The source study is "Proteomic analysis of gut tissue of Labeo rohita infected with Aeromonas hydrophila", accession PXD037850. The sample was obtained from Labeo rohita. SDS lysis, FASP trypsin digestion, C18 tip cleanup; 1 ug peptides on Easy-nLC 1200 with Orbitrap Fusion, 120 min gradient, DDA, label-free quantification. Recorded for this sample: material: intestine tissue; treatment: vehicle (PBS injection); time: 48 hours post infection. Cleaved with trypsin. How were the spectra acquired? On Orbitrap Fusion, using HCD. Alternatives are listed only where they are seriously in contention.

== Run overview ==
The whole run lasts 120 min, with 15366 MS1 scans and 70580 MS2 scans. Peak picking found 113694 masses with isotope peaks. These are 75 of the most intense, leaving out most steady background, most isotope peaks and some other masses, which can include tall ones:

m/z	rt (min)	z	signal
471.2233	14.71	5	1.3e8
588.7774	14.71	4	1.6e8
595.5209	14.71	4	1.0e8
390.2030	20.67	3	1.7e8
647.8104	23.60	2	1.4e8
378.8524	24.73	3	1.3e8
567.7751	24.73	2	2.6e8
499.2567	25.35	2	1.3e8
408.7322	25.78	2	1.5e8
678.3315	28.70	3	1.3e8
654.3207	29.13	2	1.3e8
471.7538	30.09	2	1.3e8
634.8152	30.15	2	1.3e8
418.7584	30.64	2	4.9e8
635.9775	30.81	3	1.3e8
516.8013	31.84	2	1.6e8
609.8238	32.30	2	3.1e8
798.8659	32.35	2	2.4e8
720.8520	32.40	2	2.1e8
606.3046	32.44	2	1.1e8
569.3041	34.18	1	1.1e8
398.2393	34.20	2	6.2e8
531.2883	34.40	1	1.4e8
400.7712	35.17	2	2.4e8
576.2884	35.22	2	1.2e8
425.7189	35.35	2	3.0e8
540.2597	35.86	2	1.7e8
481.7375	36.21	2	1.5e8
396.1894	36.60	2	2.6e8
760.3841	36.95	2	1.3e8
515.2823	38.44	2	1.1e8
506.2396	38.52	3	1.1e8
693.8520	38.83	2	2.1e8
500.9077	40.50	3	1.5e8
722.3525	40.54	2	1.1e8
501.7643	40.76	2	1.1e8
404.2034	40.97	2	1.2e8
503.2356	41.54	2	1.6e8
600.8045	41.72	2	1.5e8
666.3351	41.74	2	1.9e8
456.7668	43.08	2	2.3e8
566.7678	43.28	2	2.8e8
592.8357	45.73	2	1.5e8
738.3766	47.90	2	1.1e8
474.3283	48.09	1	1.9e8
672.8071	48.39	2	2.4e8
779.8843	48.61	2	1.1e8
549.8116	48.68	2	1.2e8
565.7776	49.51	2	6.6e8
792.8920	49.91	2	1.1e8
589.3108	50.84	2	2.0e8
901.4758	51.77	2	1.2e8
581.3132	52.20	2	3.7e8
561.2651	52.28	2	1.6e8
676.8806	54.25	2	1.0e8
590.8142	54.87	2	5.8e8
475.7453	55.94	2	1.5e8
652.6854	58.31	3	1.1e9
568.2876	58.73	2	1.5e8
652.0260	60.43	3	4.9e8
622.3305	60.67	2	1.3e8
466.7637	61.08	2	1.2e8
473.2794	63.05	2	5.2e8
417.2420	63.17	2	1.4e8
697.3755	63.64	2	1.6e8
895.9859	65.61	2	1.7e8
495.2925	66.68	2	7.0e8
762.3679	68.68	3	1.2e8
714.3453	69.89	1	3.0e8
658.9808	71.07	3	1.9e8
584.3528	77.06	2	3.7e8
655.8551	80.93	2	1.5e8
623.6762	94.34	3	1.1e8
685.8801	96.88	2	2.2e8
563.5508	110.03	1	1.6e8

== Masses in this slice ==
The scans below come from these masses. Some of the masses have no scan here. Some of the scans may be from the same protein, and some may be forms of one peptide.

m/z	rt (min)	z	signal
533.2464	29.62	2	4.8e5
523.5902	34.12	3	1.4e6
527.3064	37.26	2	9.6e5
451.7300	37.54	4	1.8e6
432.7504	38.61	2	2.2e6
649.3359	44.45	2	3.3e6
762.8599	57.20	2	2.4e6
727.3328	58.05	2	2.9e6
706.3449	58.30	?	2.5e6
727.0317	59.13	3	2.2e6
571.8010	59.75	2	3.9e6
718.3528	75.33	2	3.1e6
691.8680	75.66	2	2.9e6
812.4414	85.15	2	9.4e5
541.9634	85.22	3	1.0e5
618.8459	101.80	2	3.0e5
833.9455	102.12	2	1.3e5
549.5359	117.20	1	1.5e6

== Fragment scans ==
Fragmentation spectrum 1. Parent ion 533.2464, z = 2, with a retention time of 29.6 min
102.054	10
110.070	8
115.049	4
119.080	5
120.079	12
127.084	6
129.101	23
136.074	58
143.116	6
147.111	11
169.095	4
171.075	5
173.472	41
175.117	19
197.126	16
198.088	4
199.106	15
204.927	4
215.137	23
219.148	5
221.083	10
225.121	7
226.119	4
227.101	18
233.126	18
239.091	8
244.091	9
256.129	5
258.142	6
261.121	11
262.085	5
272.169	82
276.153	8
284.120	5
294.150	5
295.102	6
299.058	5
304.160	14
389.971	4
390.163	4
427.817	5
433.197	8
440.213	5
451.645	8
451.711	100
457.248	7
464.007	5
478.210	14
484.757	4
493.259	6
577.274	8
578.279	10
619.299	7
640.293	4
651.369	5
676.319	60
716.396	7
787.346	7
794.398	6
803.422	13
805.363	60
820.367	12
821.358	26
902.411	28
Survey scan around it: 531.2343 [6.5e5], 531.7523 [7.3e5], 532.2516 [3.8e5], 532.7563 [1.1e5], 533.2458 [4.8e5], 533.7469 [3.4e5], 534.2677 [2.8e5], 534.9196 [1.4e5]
Peaks accounted for: {"y8^2": 451.711, "y6": 676.319, "y7": 805.363, "imm. Y": 136.074, "y8": 902.411, "y1": 175.117, "internal PE": 227.101, "a2": 233.126, "internal PE-CO": 199.106, "y2": 304.160, "b2": 261.121, "imm. E": 102.054, "y3": 433.197, "y7-H2O": 787.346, "y5": 619.299, "internal PEG": 284.120, "b3": 390.163}
Peptide: YPEGSVEER
Estimated confidence: 99%

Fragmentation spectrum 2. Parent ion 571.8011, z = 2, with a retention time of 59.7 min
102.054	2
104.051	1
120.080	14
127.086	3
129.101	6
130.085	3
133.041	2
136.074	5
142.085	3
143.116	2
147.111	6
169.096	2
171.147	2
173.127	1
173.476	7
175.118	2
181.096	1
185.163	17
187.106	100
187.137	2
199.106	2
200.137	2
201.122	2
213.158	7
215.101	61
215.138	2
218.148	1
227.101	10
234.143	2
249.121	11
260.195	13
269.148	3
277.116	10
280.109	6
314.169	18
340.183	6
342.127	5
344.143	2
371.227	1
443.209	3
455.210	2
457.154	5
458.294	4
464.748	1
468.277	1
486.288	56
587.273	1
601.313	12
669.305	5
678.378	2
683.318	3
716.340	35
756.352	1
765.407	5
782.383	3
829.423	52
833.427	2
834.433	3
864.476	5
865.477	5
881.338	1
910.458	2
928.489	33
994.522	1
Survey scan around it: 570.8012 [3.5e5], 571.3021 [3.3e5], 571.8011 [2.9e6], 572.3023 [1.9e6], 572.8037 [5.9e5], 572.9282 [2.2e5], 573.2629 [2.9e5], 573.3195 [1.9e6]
Peaks accounted for: {"a2": 187.106, "b2": 215.101, "y4": 486.288, "y7": 829.423, "y6": 716.340, "y8": 928.489, "b3": 314.169, "internal VL-CO": 185.163, "y2": 260.195, "y5": 601.313, "internal PE": 227.101, "internal VL": 213.158, "internal PEI": 340.183, "y1": 147.111, "y1-H2O": 129.101, "internal DDPE": 457.154, "internal DPE": 342.127, "y1-NH3": 130.085, "internal VLDD": 443.209, "internal LDD": 344.143, "internal PE-CO": 199.106, "internal DPEI": 455.210, "imm. E": 102.054, "y4-H2O": 468.277, "y3-H2O": 371.227, "y8^2": 464.748}
Peptide: DVVLDDPEIK
Estimated confidence: 99%
Probable second peptide in the scan: FEVSGYPTIK, 2+, precursor 570.80. Ions: b2 277.116, y4 458.294, y6 678.378, y7 765.407, y8 864.476

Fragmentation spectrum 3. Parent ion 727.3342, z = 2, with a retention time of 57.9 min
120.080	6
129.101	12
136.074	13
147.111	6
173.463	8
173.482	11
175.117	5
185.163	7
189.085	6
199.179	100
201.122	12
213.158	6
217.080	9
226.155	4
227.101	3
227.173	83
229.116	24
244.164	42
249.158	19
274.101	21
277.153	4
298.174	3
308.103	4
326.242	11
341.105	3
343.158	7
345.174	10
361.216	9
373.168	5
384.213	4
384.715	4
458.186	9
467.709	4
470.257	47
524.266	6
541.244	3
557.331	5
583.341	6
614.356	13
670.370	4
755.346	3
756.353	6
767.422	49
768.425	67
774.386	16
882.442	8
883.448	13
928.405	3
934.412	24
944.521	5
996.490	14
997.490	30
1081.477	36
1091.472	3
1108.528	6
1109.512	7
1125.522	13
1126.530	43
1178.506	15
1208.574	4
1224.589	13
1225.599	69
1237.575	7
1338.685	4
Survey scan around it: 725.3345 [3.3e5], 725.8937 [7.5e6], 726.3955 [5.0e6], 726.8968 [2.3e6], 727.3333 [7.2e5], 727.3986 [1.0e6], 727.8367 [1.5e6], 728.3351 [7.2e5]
Peaks accounted for: {"y9": 1081.477, "y8": 934.412, "b3": 274.101, "y7": 774.386, "y6": 614.356, "a4": 345.174, "y3": 361.216, "b2": 217.080, "y11": 1237.575, "imm. F": 120.080, "a2": 189.085, "b4": 373.168, "y1": 175.117, "y5": 557.331, "y8^2": 467.709, "y9^2": 541.244}
Peptide: SEGVFC(cam)C(cam)GPVSVR
Estimated confidence: 99%

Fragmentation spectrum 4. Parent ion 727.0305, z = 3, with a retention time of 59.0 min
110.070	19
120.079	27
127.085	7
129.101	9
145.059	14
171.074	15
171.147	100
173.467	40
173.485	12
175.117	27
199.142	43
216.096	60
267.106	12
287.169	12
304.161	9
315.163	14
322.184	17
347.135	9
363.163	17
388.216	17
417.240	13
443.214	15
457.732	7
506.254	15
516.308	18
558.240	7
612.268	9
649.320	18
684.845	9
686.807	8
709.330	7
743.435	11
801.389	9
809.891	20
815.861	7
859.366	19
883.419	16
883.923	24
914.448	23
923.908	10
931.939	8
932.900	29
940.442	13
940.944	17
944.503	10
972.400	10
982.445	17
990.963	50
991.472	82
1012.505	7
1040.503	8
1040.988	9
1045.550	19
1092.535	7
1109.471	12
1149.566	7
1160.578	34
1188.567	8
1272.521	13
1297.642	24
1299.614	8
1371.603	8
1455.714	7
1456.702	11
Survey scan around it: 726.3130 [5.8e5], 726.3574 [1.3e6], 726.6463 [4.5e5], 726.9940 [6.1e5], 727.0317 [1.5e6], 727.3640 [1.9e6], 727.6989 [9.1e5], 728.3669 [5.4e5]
Peaks accounted for: {"a2": 171.147, "y17^2 isotope": 991.472, "internal TN": 216.096, "y17^2": 990.963, "b2": 199.142, "y10": 1160.578, "imm. F": 120.079, "y1": 175.117, "y15^2 isotope": 883.923, "y11": 1297.642, "y14^2": 809.891, "y9": 1045.550, "imm. H": 110.070, "y11^2": 649.320, "y4": 516.308, "y17-NH3^2": 982.445, "y16^2 isotope": 940.944, "internal TNF": 363.163, "y15^2": 883.419, "internal VTN": 315.163, "y16^2": 940.442, "y3": 417.240, "y6": 743.435, "y8": 944.503, "y12^2": 684.845, "y2": 304.161, "y18^2": 1040.503, "y16-NH3^2": 931.939, "y13": 1455.714}
Peptide: VVTNFYSAHDTNSNLVIER
Estimated confidence: 99%

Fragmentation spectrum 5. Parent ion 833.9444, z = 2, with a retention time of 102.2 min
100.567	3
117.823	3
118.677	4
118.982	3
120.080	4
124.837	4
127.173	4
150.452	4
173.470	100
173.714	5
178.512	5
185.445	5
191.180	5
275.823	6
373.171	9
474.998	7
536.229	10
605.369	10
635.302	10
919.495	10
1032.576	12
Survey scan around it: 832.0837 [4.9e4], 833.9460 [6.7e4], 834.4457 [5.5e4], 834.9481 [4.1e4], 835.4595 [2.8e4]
Peaks accounted for: {"y9": 1032.576, "y8": 919.495, "b4": 536.229, "b5": 635.302, "y5": 605.369, "b3": 373.171, "imm. F": 120.080}
Peptide: (carb)-LSEYVLAQDGIIFR
Estimated confidence: 40%

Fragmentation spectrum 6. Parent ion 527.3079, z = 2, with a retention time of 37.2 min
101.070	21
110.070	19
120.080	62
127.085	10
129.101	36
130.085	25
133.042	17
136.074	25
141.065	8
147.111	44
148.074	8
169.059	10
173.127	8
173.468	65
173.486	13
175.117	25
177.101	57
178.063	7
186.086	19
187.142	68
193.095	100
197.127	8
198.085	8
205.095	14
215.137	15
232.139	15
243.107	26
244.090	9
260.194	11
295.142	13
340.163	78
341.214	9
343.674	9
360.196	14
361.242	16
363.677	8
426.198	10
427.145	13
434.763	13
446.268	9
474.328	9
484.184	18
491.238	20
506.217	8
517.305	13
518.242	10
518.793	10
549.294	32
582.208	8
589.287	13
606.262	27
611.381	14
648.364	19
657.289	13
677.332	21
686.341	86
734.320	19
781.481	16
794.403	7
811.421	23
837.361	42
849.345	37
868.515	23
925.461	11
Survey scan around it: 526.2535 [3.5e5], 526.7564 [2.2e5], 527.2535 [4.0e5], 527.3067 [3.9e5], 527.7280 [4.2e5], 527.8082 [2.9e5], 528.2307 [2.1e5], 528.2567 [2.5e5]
Peaks accounted for: {"y1": 147.111, "y1-H2O": 129.101, "y1-NH3": 130.085, "y8": 868.515, "imm. H": 110.070, "b2": 186.086, "y3": 361.242, "y7": 781.481, "y5": 611.381, "y8^2": 434.763, "y2": 260.194, "b5-NH3": 426.198, "b2-NH3": 169.059, "p-NH3^2": 518.793, "y4": 474.328, "b8": 794.403}
Peptide: ANSGLHITIK
Estimated confidence: 99%
Probable second peptide in the scan: GFDQDMANR, 2+, precursor 527.23. Ions: y1 175.117, b2 205.095, y3 360.196, y4 491.238, y5 606.262, y6 734.320, y7 849.345

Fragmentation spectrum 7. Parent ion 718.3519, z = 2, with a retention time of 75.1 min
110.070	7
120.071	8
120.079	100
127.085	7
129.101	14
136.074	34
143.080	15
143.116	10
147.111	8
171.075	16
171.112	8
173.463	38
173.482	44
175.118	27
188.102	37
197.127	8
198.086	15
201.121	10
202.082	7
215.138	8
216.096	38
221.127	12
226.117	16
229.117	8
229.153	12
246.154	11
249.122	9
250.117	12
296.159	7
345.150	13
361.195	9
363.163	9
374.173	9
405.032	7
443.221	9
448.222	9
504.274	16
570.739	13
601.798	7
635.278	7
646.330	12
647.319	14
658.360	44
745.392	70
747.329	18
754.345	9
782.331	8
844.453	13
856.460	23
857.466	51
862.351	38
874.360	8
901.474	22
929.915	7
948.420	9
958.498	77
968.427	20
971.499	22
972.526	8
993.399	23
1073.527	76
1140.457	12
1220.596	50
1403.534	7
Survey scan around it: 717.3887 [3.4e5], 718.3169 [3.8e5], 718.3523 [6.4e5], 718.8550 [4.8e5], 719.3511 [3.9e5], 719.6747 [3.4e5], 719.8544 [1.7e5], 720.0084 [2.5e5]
Peaks accounted for: {"imm. F": 120.079, "y9": 958.498, "y10": 1073.527, "y6": 745.392, "y11": 1220.596, "y5": 658.360, "b2": 216.096, "a2": 188.102, "y1": 175.118, "y8": 901.474, "b2-H2O": 198.086, "b3-H2O": 345.150, "y7": 844.453, "internal TF-CO": 221.127, "internal LS": 201.121, "b3": 363.163, "y3": 448.222, "y2": 361.195, "internal TF": 249.122, "y11-H2O^2": 601.798}
Peptide: NTFDGGVSPLSWR
Estimated confidence: 99%

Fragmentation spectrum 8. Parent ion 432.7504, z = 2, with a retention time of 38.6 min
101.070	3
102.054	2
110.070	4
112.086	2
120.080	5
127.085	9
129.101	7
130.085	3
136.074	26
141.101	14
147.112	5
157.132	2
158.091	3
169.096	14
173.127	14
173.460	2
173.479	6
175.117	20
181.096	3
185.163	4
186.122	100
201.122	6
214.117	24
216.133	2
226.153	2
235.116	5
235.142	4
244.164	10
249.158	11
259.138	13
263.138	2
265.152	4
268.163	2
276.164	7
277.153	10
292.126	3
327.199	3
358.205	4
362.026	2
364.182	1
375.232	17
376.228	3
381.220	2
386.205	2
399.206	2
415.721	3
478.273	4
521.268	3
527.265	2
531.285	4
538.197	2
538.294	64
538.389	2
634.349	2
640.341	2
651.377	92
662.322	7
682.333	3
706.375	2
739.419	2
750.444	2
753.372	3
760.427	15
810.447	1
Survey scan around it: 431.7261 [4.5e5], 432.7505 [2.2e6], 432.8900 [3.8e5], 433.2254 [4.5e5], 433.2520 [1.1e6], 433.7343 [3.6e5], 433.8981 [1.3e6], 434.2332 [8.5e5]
Peaks accounted for: {"a2": 186.122, "y5": 651.377, "y4": 538.294, "imm. Y": 136.074, "b2": 214.117, "y1": 175.117, "y3": 375.232, "internal VT-CO": 173.127, "y2-NH3": 259.138, "internal IY-CO": 249.158, "internal IY": 277.153, "y2": 276.164, "internal VT": 201.122, "y3-NH3": 358.205, "internal YV-CO": 235.142, "y1-NH3": 158.091, "b3": 327.199, "y4-NH3": 521.268, "y5-NH3": 634.349, "internal YV": 263.138, "y6": 750.444, "imm. R-NH3": 112.086, "internal YVT": 364.182}
Peptide: NVIYVTR
Estimated confidence: 99%

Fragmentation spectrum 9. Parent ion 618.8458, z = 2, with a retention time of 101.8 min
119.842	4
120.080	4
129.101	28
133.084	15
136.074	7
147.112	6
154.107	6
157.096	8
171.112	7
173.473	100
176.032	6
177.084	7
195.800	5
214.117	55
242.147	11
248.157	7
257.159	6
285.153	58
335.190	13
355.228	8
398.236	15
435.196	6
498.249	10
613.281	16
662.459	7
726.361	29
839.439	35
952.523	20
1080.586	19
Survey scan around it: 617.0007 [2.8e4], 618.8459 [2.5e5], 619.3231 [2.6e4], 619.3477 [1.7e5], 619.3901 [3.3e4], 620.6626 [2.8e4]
Peaks accounted for: {"b3": 285.153, "b2": 214.117, "y7": 839.439, "y6": 726.361, "a1": 129.101, "y8": 952.523, "y10": 1080.586, "y5": 613.281, "b4": 398.236, "y3": 335.190, "internal GAL": 242.147, "y4": 498.249, "b1": 157.096, "y2": 248.157, "imm. Y": 136.074, "y1": 147.112, "a3": 257.159}
Peptide: (carb)-LGALLIDYSTK
Estimated confidence: 90%

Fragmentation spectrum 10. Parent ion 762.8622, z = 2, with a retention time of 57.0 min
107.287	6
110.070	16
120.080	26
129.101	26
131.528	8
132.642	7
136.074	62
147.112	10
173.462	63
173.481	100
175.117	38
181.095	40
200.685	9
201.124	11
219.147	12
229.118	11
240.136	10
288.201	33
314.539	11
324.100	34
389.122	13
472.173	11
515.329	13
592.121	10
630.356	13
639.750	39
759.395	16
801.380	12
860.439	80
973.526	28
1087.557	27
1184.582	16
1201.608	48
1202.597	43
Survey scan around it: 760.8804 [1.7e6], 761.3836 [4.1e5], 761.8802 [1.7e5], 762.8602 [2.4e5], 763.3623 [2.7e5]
Peaks accounted for: {"y7": 860.439, "imm. Y": 136.074, "y10": 1201.608, "y1": 175.117, "b2": 324.100, "y2": 288.201, "y8": 973.526, "y9": 1087.557, "y10-NH3": 1184.582, "y6": 759.395, "y4": 515.329, "y5": 630.356, "internal C(cam)NN": 389.122}
Peptide: YC(cam)NNLTEDNLIR
Estimated confidence: 99%

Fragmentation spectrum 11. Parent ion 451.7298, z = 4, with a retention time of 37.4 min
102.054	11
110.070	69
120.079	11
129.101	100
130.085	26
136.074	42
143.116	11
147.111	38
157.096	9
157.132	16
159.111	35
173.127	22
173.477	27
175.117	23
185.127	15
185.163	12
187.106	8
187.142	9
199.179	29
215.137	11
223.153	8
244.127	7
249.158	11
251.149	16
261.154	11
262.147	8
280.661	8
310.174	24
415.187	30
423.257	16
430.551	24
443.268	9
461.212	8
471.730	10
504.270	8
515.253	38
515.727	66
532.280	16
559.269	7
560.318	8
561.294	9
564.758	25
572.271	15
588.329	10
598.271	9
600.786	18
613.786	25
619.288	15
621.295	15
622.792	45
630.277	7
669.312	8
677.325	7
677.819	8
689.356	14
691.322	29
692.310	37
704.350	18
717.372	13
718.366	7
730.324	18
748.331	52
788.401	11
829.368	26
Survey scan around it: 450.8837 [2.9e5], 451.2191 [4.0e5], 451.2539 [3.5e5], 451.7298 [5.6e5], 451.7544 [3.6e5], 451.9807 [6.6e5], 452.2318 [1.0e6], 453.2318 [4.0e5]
Peaks accounted for: {"y1-H2O": 129.101, "imm. H": 110.070, "b9^2": 515.727, "b11^2": 622.792, "imm. Y": 136.074, "y1": 147.111, "b5": 515.253, "a2": 159.111, "b12^2": 691.322, "y1-NH3": 130.085, "b11-H2O^2": 613.786, "y2": 310.174, "y10^3": 430.551, "internal HL": 251.149, "y3": 423.257, "b10^2": 572.271, "internal IT": 215.137, "imm. E": 102.054, "internal VG": 157.096, "internal IT-CO": 187.142, "b12^3": 461.212, "y4^2": 280.661, "b2": 187.106, "y4": 560.318, "internal HL-CO": 223.153, "b6": 630.277, "b3": 244.127}
Peptide: SVGRDDREDITHLYK
Estimated confidence: 99%

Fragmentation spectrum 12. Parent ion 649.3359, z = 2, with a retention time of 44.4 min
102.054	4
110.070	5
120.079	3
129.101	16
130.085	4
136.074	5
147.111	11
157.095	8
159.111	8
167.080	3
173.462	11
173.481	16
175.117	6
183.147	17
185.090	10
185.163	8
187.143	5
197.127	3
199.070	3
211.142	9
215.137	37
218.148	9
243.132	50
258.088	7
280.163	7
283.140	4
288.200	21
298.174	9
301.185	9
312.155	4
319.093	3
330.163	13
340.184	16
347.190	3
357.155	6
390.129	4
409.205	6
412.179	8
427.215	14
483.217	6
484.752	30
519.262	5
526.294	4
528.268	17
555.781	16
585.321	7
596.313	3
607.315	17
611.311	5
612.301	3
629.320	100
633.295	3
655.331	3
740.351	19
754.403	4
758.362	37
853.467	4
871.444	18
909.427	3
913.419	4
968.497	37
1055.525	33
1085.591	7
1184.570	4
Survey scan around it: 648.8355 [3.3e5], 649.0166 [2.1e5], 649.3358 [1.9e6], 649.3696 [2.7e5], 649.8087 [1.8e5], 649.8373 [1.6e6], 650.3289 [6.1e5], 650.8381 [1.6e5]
Peaks accounted for: {"y6": 629.320, "b2": 243.132, "a2": 215.137, "y7": 758.362, "y9": 968.497, "y10": 1055.525, "y9^2": 484.752, "y7-H2O": 740.351, "y8": 871.444, "internal PI-CO": 183.147, "y10^2": 528.268, "internal PIE": 340.184, "y1-H2O": 129.101, "b4": 427.215, "b3": 330.163, "y1": 147.111, "internal SP": 185.090, "internal PI": 211.142, "y2": 218.148, "internal SPI": 298.174, "internal EPGQ": 412.179, "internal SP-CO": 157.095, "internal SPI-H2O": 280.163, "b4-H2O": 409.205, "internal PGQEA": 483.217, "y6-H2O": 611.311, "y10-H2O^2": 519.262, "y1-NH3": 130.085, "internal PGQ": 283.140, "imm. E": 102.054, "b3-H2O": 312.155, "y11": 1184.570, "internal SP-H2O": 167.080, "y3": 347.190}
Peptide: LESPIEPGQEAK
Estimated confidence: 99%

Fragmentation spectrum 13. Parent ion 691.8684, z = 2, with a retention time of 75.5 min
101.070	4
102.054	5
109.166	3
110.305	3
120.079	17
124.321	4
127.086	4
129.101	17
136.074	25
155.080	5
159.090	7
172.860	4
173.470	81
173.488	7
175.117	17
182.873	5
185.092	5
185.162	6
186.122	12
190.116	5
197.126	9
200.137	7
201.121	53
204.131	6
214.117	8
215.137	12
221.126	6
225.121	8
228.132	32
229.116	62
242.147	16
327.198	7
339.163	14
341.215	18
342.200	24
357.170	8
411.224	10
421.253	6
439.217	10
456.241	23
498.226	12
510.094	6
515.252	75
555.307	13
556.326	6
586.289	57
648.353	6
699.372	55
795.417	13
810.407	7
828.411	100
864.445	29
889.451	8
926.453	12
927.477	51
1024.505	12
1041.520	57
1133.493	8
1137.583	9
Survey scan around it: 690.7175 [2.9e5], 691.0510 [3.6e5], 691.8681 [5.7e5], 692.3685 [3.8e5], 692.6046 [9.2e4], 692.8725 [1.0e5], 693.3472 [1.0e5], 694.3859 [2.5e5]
Peaks accounted for: {"y8": 828.411, "y5": 515.252, "b2": 229.116, "y10": 1041.520, "y6": 586.289, "y7": 699.372, "a2": 201.121, "y9": 927.477, "internal LN": 228.132, "b3": 342.200, "b4": 456.241, "internal LLN": 341.215, "y1": 175.117, "b5": 555.307, "y10-NH3": 1024.505, "internal NV-CO": 186.122, "y5-NH3": 498.226, "b4-NH3": 439.217, "y11-NH3": 1137.583, "internal NV": 214.117, "internal LNV": 327.198, "internal LN-CO": 200.137, "y8-H2O": 810.407, "imm. E": 102.054, "internal PG": 155.080, "internal PG-CO": 127.086}
Peptide: DLLNVELAPGGER
Estimated confidence: 99%

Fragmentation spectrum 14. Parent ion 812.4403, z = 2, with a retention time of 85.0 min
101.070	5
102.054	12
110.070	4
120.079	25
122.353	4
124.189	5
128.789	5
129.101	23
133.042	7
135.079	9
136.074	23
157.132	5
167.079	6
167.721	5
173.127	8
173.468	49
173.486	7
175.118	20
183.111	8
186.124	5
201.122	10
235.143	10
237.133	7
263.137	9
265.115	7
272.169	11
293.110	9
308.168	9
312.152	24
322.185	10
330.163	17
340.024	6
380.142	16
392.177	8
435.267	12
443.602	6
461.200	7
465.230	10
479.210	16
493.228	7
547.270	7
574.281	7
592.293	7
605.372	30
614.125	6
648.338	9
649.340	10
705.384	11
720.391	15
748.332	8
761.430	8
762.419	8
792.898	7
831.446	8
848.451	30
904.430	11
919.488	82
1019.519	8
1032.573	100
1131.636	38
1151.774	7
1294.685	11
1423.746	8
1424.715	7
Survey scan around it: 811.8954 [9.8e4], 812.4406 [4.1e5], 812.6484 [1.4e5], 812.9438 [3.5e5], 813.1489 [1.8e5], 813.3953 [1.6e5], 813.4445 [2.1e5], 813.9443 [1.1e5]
Peaks accounted for: {"y9": 1032.573, "y8": 919.488, "y10": 1131.636, "y5": 605.372, "y7": 848.451, "imm. F": 120.079, "b3-H2O": 312.152, "imm. Y": 136.074, "y1": 175.118, "b3": 330.163, "internal SEY": 380.142, "internal SEYV": 479.210, "y6": 720.391, "imm. E": 102.054, "y3": 435.267, "b6": 705.384, "y2": 322.185, "a4": 465.230, "b2": 201.122, "internal YV-CO": 235.143, "internal YV": 263.137, "internal EY": 293.110, "b2-H2O": 183.111, "a2": 173.127, "y12": 1423.746, "internal EYV": 392.177, "b4": 493.228, "b5": 592.293, "b5-H2O": 574.281, "internal EY-CO": 265.115, "imm. Q": 101.070}
Peptide: LSEYVLAQDGIIFR
Estimated confidence: 99%

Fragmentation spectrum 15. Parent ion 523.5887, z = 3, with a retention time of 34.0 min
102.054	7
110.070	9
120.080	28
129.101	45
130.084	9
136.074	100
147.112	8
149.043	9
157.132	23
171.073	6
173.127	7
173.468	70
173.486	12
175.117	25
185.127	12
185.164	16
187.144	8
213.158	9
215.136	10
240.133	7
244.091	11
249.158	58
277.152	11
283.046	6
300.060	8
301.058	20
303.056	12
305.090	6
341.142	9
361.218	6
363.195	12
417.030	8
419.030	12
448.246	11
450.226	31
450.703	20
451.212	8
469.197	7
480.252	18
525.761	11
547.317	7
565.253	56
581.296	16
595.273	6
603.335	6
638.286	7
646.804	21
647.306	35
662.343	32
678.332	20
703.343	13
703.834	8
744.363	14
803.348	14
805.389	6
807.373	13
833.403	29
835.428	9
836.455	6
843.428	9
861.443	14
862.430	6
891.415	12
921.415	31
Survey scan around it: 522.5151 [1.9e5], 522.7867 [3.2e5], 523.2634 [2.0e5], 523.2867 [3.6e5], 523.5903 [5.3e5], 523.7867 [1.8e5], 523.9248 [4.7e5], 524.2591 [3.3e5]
Peaks accounted for: {"imm. Y": 136.074, "a2": 249.158, "y5": 565.253, "y8": 921.415, "y4": 450.226, "y1": 175.117, "y11^2": 646.804, "y6": 678.332, "b6-H2O": 744.363, "y12^2": 703.343, "y7": 807.373, "y3": 363.195, "b7": 891.415, "b2": 277.152, "internal NE": 244.091, "b11-H2O^2": 638.286, "imm. E": 102.054, "b10-NH3^2": 595.273}
Peptide: YLNEKNELDSSTR
Estimated confidence: 99%

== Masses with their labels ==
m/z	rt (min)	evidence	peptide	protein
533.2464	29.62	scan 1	YPEGSVEER	protein-glutamine gamma-glutamyltransferase (A0A498N4K0)
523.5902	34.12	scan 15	YLNEKNELDSSTR	protein-glutamine gamma-glutamyltransferase (A0A498N4K0)
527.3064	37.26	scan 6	ANSGLHITIK	protein-glutamine gamma-glutamyltransferase (A0A498N4K0)
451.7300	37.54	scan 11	SVGRDDREDITHLYK	protein-glutamine gamma-glutamyltransferase (A0A498N4K0)
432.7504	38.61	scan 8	NVIYVTR	protein-glutamine gamma-glutamyltransferase (A0A498N4K0)
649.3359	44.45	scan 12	LESPIEPGQEAK	protein-glutamine gamma-glutamyltransferase (A0A498N4K0)
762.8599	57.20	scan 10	YC(cam)NNLTEDNLIR	protein-glutamine gamma-glutamyltransferase (A0A498N4K0)
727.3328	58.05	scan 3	SEGVFC(cam)C(cam)GPVSVR	protein-glutamine gamma-glutamyltransferase (A0A498N4K0)
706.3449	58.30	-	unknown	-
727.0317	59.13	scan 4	VVTNFYSAHDTNSNLVIER	protein-glutamine gamma-glutamyltransferase (A0A498N4K0)
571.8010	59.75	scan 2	DVVLDDPEIK	protein-glutamine gamma-glutamyltransferase (A0A498N4K0)
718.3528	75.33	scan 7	NTFDGGVSPLSWR	protein-glutamine gamma-glutamyltransferase (A0A498N4K0)
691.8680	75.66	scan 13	DLLNVELAPGGER	protein-glutamine gamma-glutamyltransferase (A0A498N4K0)
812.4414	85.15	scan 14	LSEYVLAQDGIIFR	protein-glutamine gamma-glutamyltransferase (A0A498N4K0)
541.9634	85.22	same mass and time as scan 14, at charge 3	LSEYVLAQDGIIFR	protein-glutamine gamma-glutamyltransferase (A0A498N4K0)
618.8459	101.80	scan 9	(carb)-LGALLIDYSTK	protein-glutamine gamma-glutamyltransferase (A0A498N4K0)
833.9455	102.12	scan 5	(carb)-LSEYVLAQDGIIFR (only a guess)	protein-glutamine gamma-glutamyltransferase (A0A498N4K0), if the peptide is right
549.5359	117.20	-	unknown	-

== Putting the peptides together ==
- Scans 1, 2, 3, 4, 6, 7, 8, 9, 10, 11, 12, 13, 14 and 15: 14 peptides of protein-glutamine gamma-glutamyltransferase (ROHU_005498, A0A498N4K0). These scans cover residues 2020-2033, 2080-2086, 2108-2120, 2162-2193, 2230-2242, 2294-2317, 2334-2343, 2393-2405, 2416-2438, 2446-2455 and 2504-2515 of its 2552 residues. Scan 5 may belong here too.